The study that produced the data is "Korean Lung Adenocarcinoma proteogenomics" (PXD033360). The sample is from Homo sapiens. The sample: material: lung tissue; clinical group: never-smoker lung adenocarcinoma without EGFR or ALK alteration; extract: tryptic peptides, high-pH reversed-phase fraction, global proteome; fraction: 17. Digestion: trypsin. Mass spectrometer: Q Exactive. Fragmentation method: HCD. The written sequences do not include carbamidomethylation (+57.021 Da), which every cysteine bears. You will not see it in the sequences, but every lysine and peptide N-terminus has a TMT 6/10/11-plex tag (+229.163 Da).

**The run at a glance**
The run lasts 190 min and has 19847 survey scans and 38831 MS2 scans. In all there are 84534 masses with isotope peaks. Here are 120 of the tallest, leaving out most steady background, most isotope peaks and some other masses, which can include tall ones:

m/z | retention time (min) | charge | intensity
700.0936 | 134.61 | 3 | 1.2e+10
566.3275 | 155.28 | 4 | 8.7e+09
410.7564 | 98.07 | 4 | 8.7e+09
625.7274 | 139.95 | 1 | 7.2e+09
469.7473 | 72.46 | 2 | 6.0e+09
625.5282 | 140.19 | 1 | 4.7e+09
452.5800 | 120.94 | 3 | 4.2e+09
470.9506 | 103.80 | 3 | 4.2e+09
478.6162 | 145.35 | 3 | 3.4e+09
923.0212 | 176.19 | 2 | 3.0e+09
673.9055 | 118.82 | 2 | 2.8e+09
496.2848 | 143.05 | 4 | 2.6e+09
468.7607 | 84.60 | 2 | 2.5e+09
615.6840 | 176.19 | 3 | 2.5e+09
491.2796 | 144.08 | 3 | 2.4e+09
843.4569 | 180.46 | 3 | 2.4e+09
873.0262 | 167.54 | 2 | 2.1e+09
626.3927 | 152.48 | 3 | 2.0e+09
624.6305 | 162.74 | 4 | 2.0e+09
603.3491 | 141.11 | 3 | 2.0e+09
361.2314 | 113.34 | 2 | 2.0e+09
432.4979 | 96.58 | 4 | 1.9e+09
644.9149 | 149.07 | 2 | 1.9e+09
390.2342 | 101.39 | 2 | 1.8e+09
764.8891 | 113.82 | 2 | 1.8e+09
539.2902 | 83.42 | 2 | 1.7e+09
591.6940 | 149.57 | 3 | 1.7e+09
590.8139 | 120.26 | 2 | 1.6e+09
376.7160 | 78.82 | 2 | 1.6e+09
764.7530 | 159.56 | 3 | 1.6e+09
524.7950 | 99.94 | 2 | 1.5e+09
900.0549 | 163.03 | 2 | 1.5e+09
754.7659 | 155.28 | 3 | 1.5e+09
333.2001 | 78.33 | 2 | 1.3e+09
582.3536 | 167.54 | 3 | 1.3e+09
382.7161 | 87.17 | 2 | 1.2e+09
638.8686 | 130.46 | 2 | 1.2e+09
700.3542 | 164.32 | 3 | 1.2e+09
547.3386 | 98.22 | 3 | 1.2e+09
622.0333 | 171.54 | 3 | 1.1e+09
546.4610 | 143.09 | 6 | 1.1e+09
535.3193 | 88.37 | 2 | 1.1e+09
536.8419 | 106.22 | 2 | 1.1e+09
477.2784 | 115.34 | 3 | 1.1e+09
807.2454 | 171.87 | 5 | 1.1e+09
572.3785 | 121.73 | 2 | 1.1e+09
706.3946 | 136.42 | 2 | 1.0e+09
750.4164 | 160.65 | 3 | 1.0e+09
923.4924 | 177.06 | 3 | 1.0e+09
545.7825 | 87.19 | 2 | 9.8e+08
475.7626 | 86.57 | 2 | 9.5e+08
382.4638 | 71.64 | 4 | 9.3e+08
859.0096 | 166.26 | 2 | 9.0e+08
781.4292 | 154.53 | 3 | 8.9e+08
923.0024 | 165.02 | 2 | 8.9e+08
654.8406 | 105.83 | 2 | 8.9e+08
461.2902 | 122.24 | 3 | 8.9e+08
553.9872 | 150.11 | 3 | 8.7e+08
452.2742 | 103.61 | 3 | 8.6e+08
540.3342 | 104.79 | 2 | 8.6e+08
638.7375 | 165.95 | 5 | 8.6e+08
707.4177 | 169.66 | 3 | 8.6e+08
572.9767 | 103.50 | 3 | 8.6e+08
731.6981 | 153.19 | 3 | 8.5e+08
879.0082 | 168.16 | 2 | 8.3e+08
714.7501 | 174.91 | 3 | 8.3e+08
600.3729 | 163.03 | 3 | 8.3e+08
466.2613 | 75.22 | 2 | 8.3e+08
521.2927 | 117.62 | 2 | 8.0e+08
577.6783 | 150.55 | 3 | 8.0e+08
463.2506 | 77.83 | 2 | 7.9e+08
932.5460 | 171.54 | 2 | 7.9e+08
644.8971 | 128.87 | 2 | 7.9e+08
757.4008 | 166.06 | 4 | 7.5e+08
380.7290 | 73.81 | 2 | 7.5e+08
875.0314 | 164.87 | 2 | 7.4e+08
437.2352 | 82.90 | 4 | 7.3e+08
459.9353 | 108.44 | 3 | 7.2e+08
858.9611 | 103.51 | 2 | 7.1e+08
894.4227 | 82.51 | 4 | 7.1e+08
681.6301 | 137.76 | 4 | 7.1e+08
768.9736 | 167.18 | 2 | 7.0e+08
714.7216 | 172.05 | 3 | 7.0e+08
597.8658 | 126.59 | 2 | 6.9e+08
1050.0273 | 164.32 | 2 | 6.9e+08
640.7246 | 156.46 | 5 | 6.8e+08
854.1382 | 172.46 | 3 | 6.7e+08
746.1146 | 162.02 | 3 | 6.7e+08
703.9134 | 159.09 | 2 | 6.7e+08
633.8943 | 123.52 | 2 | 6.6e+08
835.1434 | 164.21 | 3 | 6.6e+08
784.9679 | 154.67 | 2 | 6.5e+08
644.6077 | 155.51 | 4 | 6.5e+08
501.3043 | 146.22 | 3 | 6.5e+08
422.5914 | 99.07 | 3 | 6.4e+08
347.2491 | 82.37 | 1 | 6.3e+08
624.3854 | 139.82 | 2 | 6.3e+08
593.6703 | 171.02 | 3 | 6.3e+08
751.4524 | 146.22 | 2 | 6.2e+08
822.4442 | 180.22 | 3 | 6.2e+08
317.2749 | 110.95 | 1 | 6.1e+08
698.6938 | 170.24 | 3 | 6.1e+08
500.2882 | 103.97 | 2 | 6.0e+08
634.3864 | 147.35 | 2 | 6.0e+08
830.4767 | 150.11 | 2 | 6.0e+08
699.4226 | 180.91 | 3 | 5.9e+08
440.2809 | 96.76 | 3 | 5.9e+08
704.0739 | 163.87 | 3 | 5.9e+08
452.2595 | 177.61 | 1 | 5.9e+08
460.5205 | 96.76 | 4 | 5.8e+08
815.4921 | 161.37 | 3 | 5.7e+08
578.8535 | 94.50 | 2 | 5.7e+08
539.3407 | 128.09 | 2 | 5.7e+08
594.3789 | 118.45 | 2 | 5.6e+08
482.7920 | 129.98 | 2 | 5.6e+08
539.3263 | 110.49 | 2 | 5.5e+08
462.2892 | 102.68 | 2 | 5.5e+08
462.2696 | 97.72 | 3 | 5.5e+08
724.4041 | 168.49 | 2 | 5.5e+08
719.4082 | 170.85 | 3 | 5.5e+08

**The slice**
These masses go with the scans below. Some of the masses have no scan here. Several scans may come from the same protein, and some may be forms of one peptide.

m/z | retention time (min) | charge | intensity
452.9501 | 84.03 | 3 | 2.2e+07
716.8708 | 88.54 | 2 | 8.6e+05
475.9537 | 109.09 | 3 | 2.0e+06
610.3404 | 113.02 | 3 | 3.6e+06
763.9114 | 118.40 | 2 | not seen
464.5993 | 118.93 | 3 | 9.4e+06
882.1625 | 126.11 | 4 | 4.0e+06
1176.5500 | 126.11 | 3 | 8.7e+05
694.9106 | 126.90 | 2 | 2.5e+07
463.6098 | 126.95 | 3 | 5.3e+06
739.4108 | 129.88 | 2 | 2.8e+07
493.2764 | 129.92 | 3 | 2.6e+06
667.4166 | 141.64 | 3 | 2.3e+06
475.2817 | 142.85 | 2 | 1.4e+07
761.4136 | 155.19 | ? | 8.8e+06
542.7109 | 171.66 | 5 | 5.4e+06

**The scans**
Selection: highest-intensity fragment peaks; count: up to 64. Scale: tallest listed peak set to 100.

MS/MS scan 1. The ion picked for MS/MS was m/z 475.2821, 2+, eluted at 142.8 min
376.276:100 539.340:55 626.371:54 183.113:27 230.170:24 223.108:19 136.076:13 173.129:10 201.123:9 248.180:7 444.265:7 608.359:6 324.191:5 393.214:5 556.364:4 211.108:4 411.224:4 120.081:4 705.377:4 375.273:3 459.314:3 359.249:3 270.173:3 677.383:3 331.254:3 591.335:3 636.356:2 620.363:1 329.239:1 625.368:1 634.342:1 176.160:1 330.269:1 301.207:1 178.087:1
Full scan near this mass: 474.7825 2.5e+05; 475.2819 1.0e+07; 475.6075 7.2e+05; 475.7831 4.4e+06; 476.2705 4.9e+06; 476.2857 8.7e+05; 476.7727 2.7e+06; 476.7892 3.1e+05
Peak identities: no ion series assigned
Top candidate: unidentified

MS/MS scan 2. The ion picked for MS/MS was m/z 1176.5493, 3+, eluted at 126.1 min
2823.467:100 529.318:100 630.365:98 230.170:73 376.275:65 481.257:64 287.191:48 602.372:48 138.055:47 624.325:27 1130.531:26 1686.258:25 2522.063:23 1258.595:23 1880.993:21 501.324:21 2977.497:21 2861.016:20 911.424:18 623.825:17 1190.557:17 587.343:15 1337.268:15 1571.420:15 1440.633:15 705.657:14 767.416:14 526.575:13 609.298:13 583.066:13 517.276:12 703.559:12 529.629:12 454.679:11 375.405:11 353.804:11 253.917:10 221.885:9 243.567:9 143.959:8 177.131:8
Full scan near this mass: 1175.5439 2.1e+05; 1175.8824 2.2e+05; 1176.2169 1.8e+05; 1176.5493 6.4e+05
Peak identities:
b3+ 529.32
b4+ 630.37
cleaved tag 230.17
y1+ 376.28
y6++ 481.26
b1+ 287.19
a4+ 602.37
y9++ 13C 624.33
b8+ 1130.53
b9+ 1258.60
a3+ 501.32
y9++ 623.83
Top candidate: GIETPQCDQSTGQCVCVEGVEGPRCDK selected as M+3 (90%)
From: Laminin subunit beta-1 (LAMB1, P07942)

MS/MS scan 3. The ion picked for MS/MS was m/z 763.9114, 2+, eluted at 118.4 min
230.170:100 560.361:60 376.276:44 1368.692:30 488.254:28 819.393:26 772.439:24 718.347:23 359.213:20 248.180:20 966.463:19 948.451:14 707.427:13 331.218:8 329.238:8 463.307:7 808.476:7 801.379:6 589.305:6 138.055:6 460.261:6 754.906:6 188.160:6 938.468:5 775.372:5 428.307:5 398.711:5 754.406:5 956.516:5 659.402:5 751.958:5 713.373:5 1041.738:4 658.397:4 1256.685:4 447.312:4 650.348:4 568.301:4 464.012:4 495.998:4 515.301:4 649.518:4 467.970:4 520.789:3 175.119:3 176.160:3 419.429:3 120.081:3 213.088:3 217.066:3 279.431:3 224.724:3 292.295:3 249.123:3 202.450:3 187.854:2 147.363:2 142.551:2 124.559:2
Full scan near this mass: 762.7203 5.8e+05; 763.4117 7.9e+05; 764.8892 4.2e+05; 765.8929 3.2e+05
Peak identities:
cleaved tag 230.17
y3+ 560.36
y1+ 376.28
b2+ 488.25
b5+ 819.39
b4+ 718.35
b1+ 359.21
b6+ 966.46
b6-H2O+ 948.45
y4+ 707.43
a1+ 331.22
y2+ 463.31
y5+ 808.48
b5-H2O+ 801.38
b3+ 589.31
a2+ 460.26
precursor-H2O++ 13C 754.91
a6+ 938.47
precursor-H2O++ 754.41
immonium F 120.08
internal TF 249.12
Top candidate: EETETFPSK selected as M+1 (99%)
From: Isoform 5 of Synaptotagmin-like protein 2 (SYTL2, Q9HCH5-7) (or a close relative)

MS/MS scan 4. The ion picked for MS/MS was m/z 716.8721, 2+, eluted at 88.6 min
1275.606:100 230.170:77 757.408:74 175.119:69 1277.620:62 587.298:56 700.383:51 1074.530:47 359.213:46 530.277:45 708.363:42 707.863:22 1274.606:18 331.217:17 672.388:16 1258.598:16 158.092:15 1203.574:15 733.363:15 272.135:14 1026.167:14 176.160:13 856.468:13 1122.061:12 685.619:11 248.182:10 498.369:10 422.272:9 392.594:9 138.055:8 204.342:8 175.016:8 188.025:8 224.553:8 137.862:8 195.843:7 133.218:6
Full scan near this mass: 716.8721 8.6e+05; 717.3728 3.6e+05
Peak identities:
cleaved tag 230.17
b6+ 757.41
y1+ 175.12
b4+ 587.30
b5+ 700.38
y11+ 1074.53
b1+ 359.21
b3+ 530.28
precursor-NH3++ 708.36
precursor-H2O++ 707.86
a1+ 331.22
a5+ 672.39
y1-NH3+ 158.09
y7+ 733.36
y2-NH3+ 272.14
b7+ 856.47
Top candidate: EGNGIGVNSSNR (90%)
From: Protein kinase C eta type (PRKCH, P24723)

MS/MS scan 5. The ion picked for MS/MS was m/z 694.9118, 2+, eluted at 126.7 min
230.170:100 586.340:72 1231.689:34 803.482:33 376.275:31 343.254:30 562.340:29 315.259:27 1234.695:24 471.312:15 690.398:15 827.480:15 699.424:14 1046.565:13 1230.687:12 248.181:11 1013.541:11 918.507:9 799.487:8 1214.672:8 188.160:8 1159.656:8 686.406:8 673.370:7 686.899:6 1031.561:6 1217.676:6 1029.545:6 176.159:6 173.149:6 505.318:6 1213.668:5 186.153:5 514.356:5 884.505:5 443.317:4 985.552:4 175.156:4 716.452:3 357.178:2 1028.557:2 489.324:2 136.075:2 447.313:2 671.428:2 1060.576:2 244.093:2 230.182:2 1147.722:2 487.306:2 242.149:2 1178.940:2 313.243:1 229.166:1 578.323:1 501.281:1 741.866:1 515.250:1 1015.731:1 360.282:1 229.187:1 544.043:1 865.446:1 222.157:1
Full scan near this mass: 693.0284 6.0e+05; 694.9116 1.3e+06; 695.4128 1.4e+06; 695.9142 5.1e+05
Peak identities:
cleaved tag 230.17
b3+ 586.34
y5+ 803.48
y1+ 376.28
b1+ 343.25
y3+ 562.34
a1+ 315.26
b2+ 471.31
y4+ 690.40
b5+ 827.48
b4+ 699.42
y7+ 1046.57
b7+ 1013.54
y6+ 918.51
a5+ 799.49
y4-NH3+ 673.37
y7-NH3+ 1029.55
y2+ 505.32
b6+ 884.51
a2+ 443.32
a7+ 985.55
internal QDL 357.18
y7-H2O+ 1028.56
a4+ 671.43
internal QD 244.09
y2-H2O+ 487.31
internal LQ 242.15
Top candidate: LQDLQGEK (99%)
From: Protein diaphanous homolog 1 (DIAPH1, O60610)

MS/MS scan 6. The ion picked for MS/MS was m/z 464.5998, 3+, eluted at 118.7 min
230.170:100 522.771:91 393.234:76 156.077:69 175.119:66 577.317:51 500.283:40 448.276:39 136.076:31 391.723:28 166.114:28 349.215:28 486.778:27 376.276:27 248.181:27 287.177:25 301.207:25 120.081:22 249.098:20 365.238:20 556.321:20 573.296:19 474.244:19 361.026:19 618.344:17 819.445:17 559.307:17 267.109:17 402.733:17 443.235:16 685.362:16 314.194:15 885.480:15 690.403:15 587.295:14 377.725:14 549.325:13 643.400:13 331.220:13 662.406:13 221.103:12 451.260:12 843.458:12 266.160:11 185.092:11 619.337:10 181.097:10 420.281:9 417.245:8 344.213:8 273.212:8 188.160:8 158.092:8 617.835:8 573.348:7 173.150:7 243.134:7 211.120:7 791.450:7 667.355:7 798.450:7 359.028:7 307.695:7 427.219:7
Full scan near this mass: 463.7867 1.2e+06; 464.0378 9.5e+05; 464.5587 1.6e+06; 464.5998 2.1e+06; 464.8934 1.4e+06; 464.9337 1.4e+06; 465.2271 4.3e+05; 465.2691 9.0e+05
Peak identities:
cleaved tag 230.17
b1+ 393.23
y1+ 175.12
b3+ 577.32
y8++ 500.28
immonium Y 136.08
y2++ 166.11
y4++ 287.18
a1+ 365.24
y4-NH3+ 556.32
b5+ 819.45
b3-H2O+ 559.31
y3-NH3+ 443.24
y5-NH3+ 685.36
y2-NH3+ 314.19
y7-NH3+ 885.48
b4+ 690.40
a3+ 549.33
y2+ 331.22
a4+ 662.41
y1-NH3+ 158.09
y4+ 573.35
a5+ 791.45
y6-NH3+ 798.45
internal PSLE 427.22
Top candidate: YPSLELERR (99%)
From: Heterochromatin protein 1-binding protein 3 (HP1BP3, Q5SSJ5)

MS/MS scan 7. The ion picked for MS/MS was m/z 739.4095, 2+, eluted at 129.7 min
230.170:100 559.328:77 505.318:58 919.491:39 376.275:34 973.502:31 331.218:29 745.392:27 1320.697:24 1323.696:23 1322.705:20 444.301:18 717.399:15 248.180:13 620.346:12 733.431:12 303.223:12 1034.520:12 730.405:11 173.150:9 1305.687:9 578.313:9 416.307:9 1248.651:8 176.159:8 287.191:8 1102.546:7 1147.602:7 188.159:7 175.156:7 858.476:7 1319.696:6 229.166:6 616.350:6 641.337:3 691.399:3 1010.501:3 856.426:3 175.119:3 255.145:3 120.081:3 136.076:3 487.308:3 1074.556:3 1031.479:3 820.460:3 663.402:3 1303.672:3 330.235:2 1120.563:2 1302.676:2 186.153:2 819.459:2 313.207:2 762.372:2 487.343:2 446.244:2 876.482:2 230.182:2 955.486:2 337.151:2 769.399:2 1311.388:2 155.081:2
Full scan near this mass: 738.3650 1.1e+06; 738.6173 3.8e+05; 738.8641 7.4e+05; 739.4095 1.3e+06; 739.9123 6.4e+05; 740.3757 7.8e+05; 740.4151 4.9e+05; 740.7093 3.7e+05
Peak identities:
cleaved tag 230.17
b3+ 559.33
y2+ 505.32
y6+ 919.49
y1+ 376.28
b7+ 973.50
b1+ 331.22
b5+ 745.39
b2+ 444.30
a5+ 717.40
y3+ 620.35
y4+ 733.43
a1+ 303.22
y7+ 1034.52
precursor-H2O++ 730.41
a2+ 416.31
b8+ 1102.55
y8+ 1147.60
b6+ 858.48
b4+ 616.35
y2-H2O+ 487.31
a8+ 1074.56
b7-H2O+ 955.49
Top candidate: TLDGELDEK (99%)
From: Laminin subunit beta-1 (LAMB1, P07942)

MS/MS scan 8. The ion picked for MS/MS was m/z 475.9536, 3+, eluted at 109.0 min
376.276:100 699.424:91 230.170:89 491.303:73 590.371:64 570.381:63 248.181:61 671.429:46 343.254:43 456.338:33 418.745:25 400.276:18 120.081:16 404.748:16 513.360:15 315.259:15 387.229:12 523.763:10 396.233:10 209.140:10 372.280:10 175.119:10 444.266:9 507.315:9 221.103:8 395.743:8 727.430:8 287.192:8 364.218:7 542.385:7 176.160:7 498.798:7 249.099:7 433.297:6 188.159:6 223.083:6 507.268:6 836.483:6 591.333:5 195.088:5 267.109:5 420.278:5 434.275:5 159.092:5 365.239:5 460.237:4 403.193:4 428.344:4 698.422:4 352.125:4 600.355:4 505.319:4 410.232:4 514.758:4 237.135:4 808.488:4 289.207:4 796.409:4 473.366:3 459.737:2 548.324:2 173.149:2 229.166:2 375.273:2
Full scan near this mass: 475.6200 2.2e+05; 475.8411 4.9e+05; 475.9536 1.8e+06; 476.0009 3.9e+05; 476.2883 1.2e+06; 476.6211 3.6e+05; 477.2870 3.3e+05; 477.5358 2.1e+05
Peak identities:
y1+ 376.28
b4+ 699.42
cleaved tag 230.17
y2+ 491.30
y3+ 590.37
b3+ 570.38
a4+ 671.43
b1+ 343.25
b2+ 456.34
b5++ 418.75
a1+ 315.26
internal HV-CO 209.14
y4+ 727.43
y4++ 364.22
a3+ 542.39
internal EH-H2O 249.10
b5+ 836.48
internal EH 267.11
a2+ 428.34
b5-NH3++ 410.23
internal HV 237.14
a5+ 808.49
Top candidate: IINEHVDK (99%)
From: Isoform 5 of Synaptotagmin-like protein 2 (SYTL2, Q9HCH5-7)

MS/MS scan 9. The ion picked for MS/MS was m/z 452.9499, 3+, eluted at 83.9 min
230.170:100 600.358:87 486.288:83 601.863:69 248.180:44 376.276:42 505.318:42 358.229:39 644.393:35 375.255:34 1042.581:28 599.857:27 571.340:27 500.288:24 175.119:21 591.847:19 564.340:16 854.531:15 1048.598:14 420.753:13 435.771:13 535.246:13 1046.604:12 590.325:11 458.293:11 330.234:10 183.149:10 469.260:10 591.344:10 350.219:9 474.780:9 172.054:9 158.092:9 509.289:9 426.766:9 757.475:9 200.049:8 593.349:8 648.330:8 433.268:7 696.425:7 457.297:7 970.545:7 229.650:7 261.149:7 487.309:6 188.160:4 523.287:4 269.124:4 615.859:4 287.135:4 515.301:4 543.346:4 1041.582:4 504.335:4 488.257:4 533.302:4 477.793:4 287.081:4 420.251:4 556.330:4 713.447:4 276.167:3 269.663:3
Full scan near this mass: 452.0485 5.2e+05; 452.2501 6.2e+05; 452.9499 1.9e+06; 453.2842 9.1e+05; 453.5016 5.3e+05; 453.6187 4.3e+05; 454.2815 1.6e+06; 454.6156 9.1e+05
Peak identities:
cleaved tag 230.17
b2+ 486.29
y1+ 376.28
y2+ 505.32
b1+ 358.23
y3-NH3+ 644.39
y5-NH3+ 854.53
a2+ 458.29
a1+ 330.23
b2-NH3+ 469.26
b5++ 426.77
y4-NH3+ 757.48
b4+ 696.43
y2-H2O+ 487.31
Top candidate: QQPLREK (99%)
From: Protein diaphanous homolog 1 (DIAPH1, O60610)

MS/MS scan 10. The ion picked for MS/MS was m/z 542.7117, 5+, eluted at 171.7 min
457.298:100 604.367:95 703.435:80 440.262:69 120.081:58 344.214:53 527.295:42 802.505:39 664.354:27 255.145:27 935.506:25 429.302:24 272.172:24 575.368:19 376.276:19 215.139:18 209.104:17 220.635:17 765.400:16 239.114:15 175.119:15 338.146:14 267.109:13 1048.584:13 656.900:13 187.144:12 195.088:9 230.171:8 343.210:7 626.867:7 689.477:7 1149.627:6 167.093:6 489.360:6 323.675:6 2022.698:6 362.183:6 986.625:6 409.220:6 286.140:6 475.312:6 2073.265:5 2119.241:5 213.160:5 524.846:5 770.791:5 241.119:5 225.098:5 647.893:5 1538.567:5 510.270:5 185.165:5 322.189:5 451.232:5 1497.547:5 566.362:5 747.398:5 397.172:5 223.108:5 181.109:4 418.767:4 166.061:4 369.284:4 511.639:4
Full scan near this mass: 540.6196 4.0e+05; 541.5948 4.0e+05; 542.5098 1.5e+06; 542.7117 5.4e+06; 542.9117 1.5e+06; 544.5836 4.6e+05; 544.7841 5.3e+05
Peak identities:
b2+ 457.30
b3+ 604.37
b4+ 703.44
y4+ 440.26
immonium F 120.08
b1+ 344.21
y5+ 527.30
b5+ 802.51
y6+ 664.35
y2-NH3+ 255.15
y9+ 935.51
a2+ 429.30
y2+ 272.17
internal TL 215.14
internal AH 209.10
y4++ 220.64
y7+ 765.40
internal HT 239.11
y1+ 175.12
internal AHE 338.15
internal HE 267.11
y10+ 1048.58
internal TL-CO 187.14
internal GH 195.09
cleaved tag 230.17
y3+ 343.21
b9++ 626.87
internal GH-CO 167.09
y6-H2O++ 323.68
b7+ 986.63
internal IGHT 409.22
internal VL 213.16
internal HS 225.10
y5-NH3+ 510.27
internal VL-CO 185.17
internal LAH 322.19
internal LAHE 451.23
y7-H2O+ 747.40
internal AH-CO 181.11
Top candidate: NLFVVLAHEIGHTLGLTHSPAPR selected as M+1 (99%)
From: Matrix metalloproteinase-28 (MMP28, Q9H239)

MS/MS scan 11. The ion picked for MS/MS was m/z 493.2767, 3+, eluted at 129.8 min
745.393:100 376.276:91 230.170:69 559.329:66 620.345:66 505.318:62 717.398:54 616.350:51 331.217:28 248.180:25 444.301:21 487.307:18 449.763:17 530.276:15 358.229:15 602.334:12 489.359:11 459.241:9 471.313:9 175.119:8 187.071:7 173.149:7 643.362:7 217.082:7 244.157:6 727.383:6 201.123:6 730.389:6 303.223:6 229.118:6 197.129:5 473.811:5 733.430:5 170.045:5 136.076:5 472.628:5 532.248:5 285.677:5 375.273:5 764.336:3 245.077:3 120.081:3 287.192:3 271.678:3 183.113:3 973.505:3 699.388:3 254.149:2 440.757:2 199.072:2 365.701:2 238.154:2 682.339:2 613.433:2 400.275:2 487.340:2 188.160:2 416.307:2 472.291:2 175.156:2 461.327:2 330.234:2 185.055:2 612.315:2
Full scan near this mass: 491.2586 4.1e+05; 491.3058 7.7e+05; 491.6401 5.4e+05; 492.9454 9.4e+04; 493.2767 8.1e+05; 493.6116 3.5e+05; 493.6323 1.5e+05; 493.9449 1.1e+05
Same neutral mass as scan 7, in a different charge state and at about the same time. Recurring here: that scan's b3+, b4+, b5+, b7+, y1+, y2+, y3+ and y4+.
Peak identities:
b5+ 745.39
y1+ 376.28
cleaved tag 230.17
b3+ 559.33
y3+ 620.35
y2+ 505.32
a5+ 717.40
b4+ 616.35
b1+ 331.22
b2+ 444.30
y2-H2O+ 487.31
y3-H2O+ 602.33
internal GE 187.07
internal DE-CO 217.08
y2-H2O++ 244.16
b5-H2O+ 727.38
internal LD-CO 201.12
a1+ 303.22
internal LD 229.12
y4+ 733.43
internal DE 245.08
b7+ 973.51
a2+ 416.31
Top candidate: TLDGELDEK (99%)
From: Laminin subunit beta-1 (LAMB1, P07942)

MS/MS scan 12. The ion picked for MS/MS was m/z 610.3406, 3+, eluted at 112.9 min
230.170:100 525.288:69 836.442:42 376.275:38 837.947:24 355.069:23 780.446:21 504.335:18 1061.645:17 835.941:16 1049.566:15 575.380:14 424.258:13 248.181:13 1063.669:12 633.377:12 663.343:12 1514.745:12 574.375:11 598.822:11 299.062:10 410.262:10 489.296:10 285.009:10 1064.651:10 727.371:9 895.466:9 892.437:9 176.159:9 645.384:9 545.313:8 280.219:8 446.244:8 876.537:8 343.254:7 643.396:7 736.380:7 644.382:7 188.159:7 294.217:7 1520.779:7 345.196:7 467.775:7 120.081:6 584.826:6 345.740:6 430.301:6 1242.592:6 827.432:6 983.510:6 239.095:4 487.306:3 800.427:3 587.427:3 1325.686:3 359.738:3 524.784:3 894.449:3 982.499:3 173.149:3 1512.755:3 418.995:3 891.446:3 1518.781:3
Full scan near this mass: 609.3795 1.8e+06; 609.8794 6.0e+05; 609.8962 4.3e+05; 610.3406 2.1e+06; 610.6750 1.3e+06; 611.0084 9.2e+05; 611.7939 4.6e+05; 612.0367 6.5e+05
Peak identities:
cleaved tag 230.17
b5++ 525.29
y1+ 376.28
y4+ 780.45
y2+ 504.34
b5+ 1049.57
b3++ 424.26
y3+ 633.38
b7++ 663.34
b6++ 598.82
b8++ 727.37
y5+ 895.47
b1++ 294.22
b4++ 467.78
immonium F 120.08
y8+ 1242.59
y2-NH3+ 487.31
b1+ 587.43
b7+ 1325.69
b2++ 359.74
y6+ 982.50
Top candidate: KMESDFEQK (99%)
From: Protein diaphanous homolog 1 (DIAPH1, O60610)

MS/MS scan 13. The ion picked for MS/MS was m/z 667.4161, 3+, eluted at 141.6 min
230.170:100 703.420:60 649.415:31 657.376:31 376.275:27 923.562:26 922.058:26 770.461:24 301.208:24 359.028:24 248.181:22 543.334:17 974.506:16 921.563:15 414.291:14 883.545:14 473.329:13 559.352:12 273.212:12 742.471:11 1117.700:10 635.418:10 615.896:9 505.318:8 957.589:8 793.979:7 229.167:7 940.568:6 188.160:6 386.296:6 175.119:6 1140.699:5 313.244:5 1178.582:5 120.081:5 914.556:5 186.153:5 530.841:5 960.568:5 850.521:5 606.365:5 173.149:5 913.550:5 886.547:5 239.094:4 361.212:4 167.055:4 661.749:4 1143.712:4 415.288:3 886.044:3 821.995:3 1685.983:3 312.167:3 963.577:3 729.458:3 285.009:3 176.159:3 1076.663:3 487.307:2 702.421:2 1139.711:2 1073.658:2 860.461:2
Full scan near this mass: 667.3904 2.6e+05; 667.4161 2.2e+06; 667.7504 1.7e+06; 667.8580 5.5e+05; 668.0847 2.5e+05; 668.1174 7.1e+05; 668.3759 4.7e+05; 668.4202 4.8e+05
Peak identities:
cleaved tag 230.17
y4+ 703.42
b8++ 649.42
b4+ 657.38
y1+ 376.28
b5+ 770.46
b1+ 301.21
b3+ 543.33
b2+ 414.29
b6+ 883.55
y6++ 559.35
a1+ 273.21
a5+ 742.47
y6+ 1117.70
y7++ 615.90
y2+ 505.32
y10++ 793.98
b7+ 940.57
a2+ 386.30
y5++ 530.84
y11++ 850.52
y3+ 606.37
internal GK 415.29
y9++ 729.46
y2-H2O+ 487.31
Top candidate: AIENLIGKPTEK (99%)
From: Remodeling and spacing factor 1 (RSF1, Q96T23)

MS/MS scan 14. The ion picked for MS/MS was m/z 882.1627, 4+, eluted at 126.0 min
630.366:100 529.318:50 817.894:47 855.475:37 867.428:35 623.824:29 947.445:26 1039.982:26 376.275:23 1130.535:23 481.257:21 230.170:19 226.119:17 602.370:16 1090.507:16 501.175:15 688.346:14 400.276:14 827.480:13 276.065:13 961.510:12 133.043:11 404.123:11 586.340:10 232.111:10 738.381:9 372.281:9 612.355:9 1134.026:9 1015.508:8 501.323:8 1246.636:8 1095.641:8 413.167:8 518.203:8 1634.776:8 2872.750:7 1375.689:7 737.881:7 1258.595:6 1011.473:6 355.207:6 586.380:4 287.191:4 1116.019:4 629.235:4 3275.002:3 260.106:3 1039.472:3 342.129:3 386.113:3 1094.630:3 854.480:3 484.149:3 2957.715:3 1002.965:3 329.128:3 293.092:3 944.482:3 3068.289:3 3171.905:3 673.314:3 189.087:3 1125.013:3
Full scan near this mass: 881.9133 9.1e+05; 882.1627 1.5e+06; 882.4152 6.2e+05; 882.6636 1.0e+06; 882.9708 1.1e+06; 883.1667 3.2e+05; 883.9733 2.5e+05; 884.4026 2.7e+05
Peak identities:
b4+ 630.37
b3+ 529.32
y12++ 817.89
b6+ 855.48
y13++ 867.43
y9++ 623.82
y14++ 947.45
y16++ 1039.98
y1+ 376.28
b8+ 1130.54
y6++ 481.26
cleaved tag 230.17
internal PQ 226.12
a4+ 602.37
y17++ 1090.51
internal PQCD 501.18
y10++ 688.35
b2+ 400.28
a6+ 827.48
internal CD 276.07
y6+ 961.51
immonium C(cam) 133.04
internal QCD 404.12
internal CV-CO 232.11
y11++ 13C 738.38
a2+ 372.28
b4-H2O+ 612.36
y18++ 1134.03
b7+ 1015.51
a3+ 501.32
y9+ 1246.64
y12+ 1634.78
y10+ 1375.69
y11++ 737.88
b9+ 1258.60
y15++ 1011.47
b1+ 287.19
internal PQCDQ 629.24
internal CV 260.11
y15-NH3++ 1002.97
y6-NH3+ 944.48
internal ST 189.09
y18-H2O++ 1125.01
Top candidate: GIETPQCDQSTGQCVCVEGVEGPRCDK selected as M+1 (99%)
From: Laminin subunit beta-1 (LAMB1, P07942)

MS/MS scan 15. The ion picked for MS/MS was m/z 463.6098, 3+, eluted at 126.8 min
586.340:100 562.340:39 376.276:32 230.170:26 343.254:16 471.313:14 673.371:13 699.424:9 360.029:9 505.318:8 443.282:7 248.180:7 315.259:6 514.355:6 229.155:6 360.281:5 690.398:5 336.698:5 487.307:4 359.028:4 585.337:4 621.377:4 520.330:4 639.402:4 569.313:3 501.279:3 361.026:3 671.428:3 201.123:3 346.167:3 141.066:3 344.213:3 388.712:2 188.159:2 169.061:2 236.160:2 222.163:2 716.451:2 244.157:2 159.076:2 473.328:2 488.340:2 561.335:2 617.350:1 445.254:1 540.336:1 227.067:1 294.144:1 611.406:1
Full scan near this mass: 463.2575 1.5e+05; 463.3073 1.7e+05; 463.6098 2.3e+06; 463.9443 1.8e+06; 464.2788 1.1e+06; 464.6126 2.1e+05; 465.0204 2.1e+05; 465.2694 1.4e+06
The same neutral mass as scan 5, in a different charge state and at about the same time. The peaks in common include that scan's b1+, b2+, b3+, b4+, y1+, y2+, y3+ and y4+.
Peak identities:
b3+ 586.34
y3+ 562.34
y1+ 376.28
cleaved tag 230.17
b1+ 343.25
b2+ 471.31
y4-NH3+ 673.37
b4+ 699.42
y2+ 505.32
a1+ 315.26
y4+ 690.40
y4-H2O++ 336.70
y2-H2O+ 487.31
b3-NH3+ 569.31
a4+ 671.43
y2-H2O++ 244.16
Top candidate: LQDLQGEK (99%)
From: Protein diaphanous homolog 1 (DIAPH1, O60610)

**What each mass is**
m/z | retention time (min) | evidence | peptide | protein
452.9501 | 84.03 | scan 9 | QQPLREK | DIAPH1
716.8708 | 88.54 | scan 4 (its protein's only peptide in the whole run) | EGNGIGVNSSNR | PRKCH (rests on one peptide)
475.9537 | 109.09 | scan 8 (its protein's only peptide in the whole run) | IINEHVDK | SYTL2 (rests on one peptide)
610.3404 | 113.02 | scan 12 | KMESDFEQK | DIAPH1
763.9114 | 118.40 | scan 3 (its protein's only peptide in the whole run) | EETETFPSK selected as M+1 | SYTL2 (or a close relative) (rests on one peptide)
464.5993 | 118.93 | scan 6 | YPSLELERR | HP1BP3
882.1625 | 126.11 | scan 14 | GIETPQCDQSTGQCVCVEGVEGPRCDK selected as M+1 | LAMB1
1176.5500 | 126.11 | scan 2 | GIETPQCDQSTGQCVCVEGVEGPRCDK selected as M+3 | LAMB1
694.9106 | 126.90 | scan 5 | LQDLQGEK | DIAPH1
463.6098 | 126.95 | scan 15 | LQDLQGEK | DIAPH1
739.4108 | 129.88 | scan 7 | TLDGELDEK | LAMB1
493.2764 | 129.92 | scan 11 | TLDGELDEK | LAMB1
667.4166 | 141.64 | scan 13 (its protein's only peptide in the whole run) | AIENLIGKPTEK | RSF1 (rests on one peptide)
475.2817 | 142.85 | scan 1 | unassigned | -
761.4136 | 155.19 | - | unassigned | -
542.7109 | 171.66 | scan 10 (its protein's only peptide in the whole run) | NLFVVLAHEIGHTLGLTHSPAPR selected as M+1 | MMP28 (rests on one peptide)

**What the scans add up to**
- Scans 2, 7, 11 and 14: 2 peptides of Laminin subunit beta-1 (LAMB1, P07942). These scans cover residues 1138-1164 and 1689-1697 of its 1786 residues.
- Scans 3 and 8: 2 peptides of Isoform 5 of Synaptotagmin-like protein 2 (SYTL2, Q9HCH5-7). These scans cover residues 223-230 and 540-548 of its 1256 residues. 1 of the peptides could also come from a close relative.
- Scans 5, 9, 12 and 15: 3 peptides of Protein diaphanous homolog 1 (DIAPH1, O60610). These scans cover residues 110-116 and 504-520 of its 1272 residues.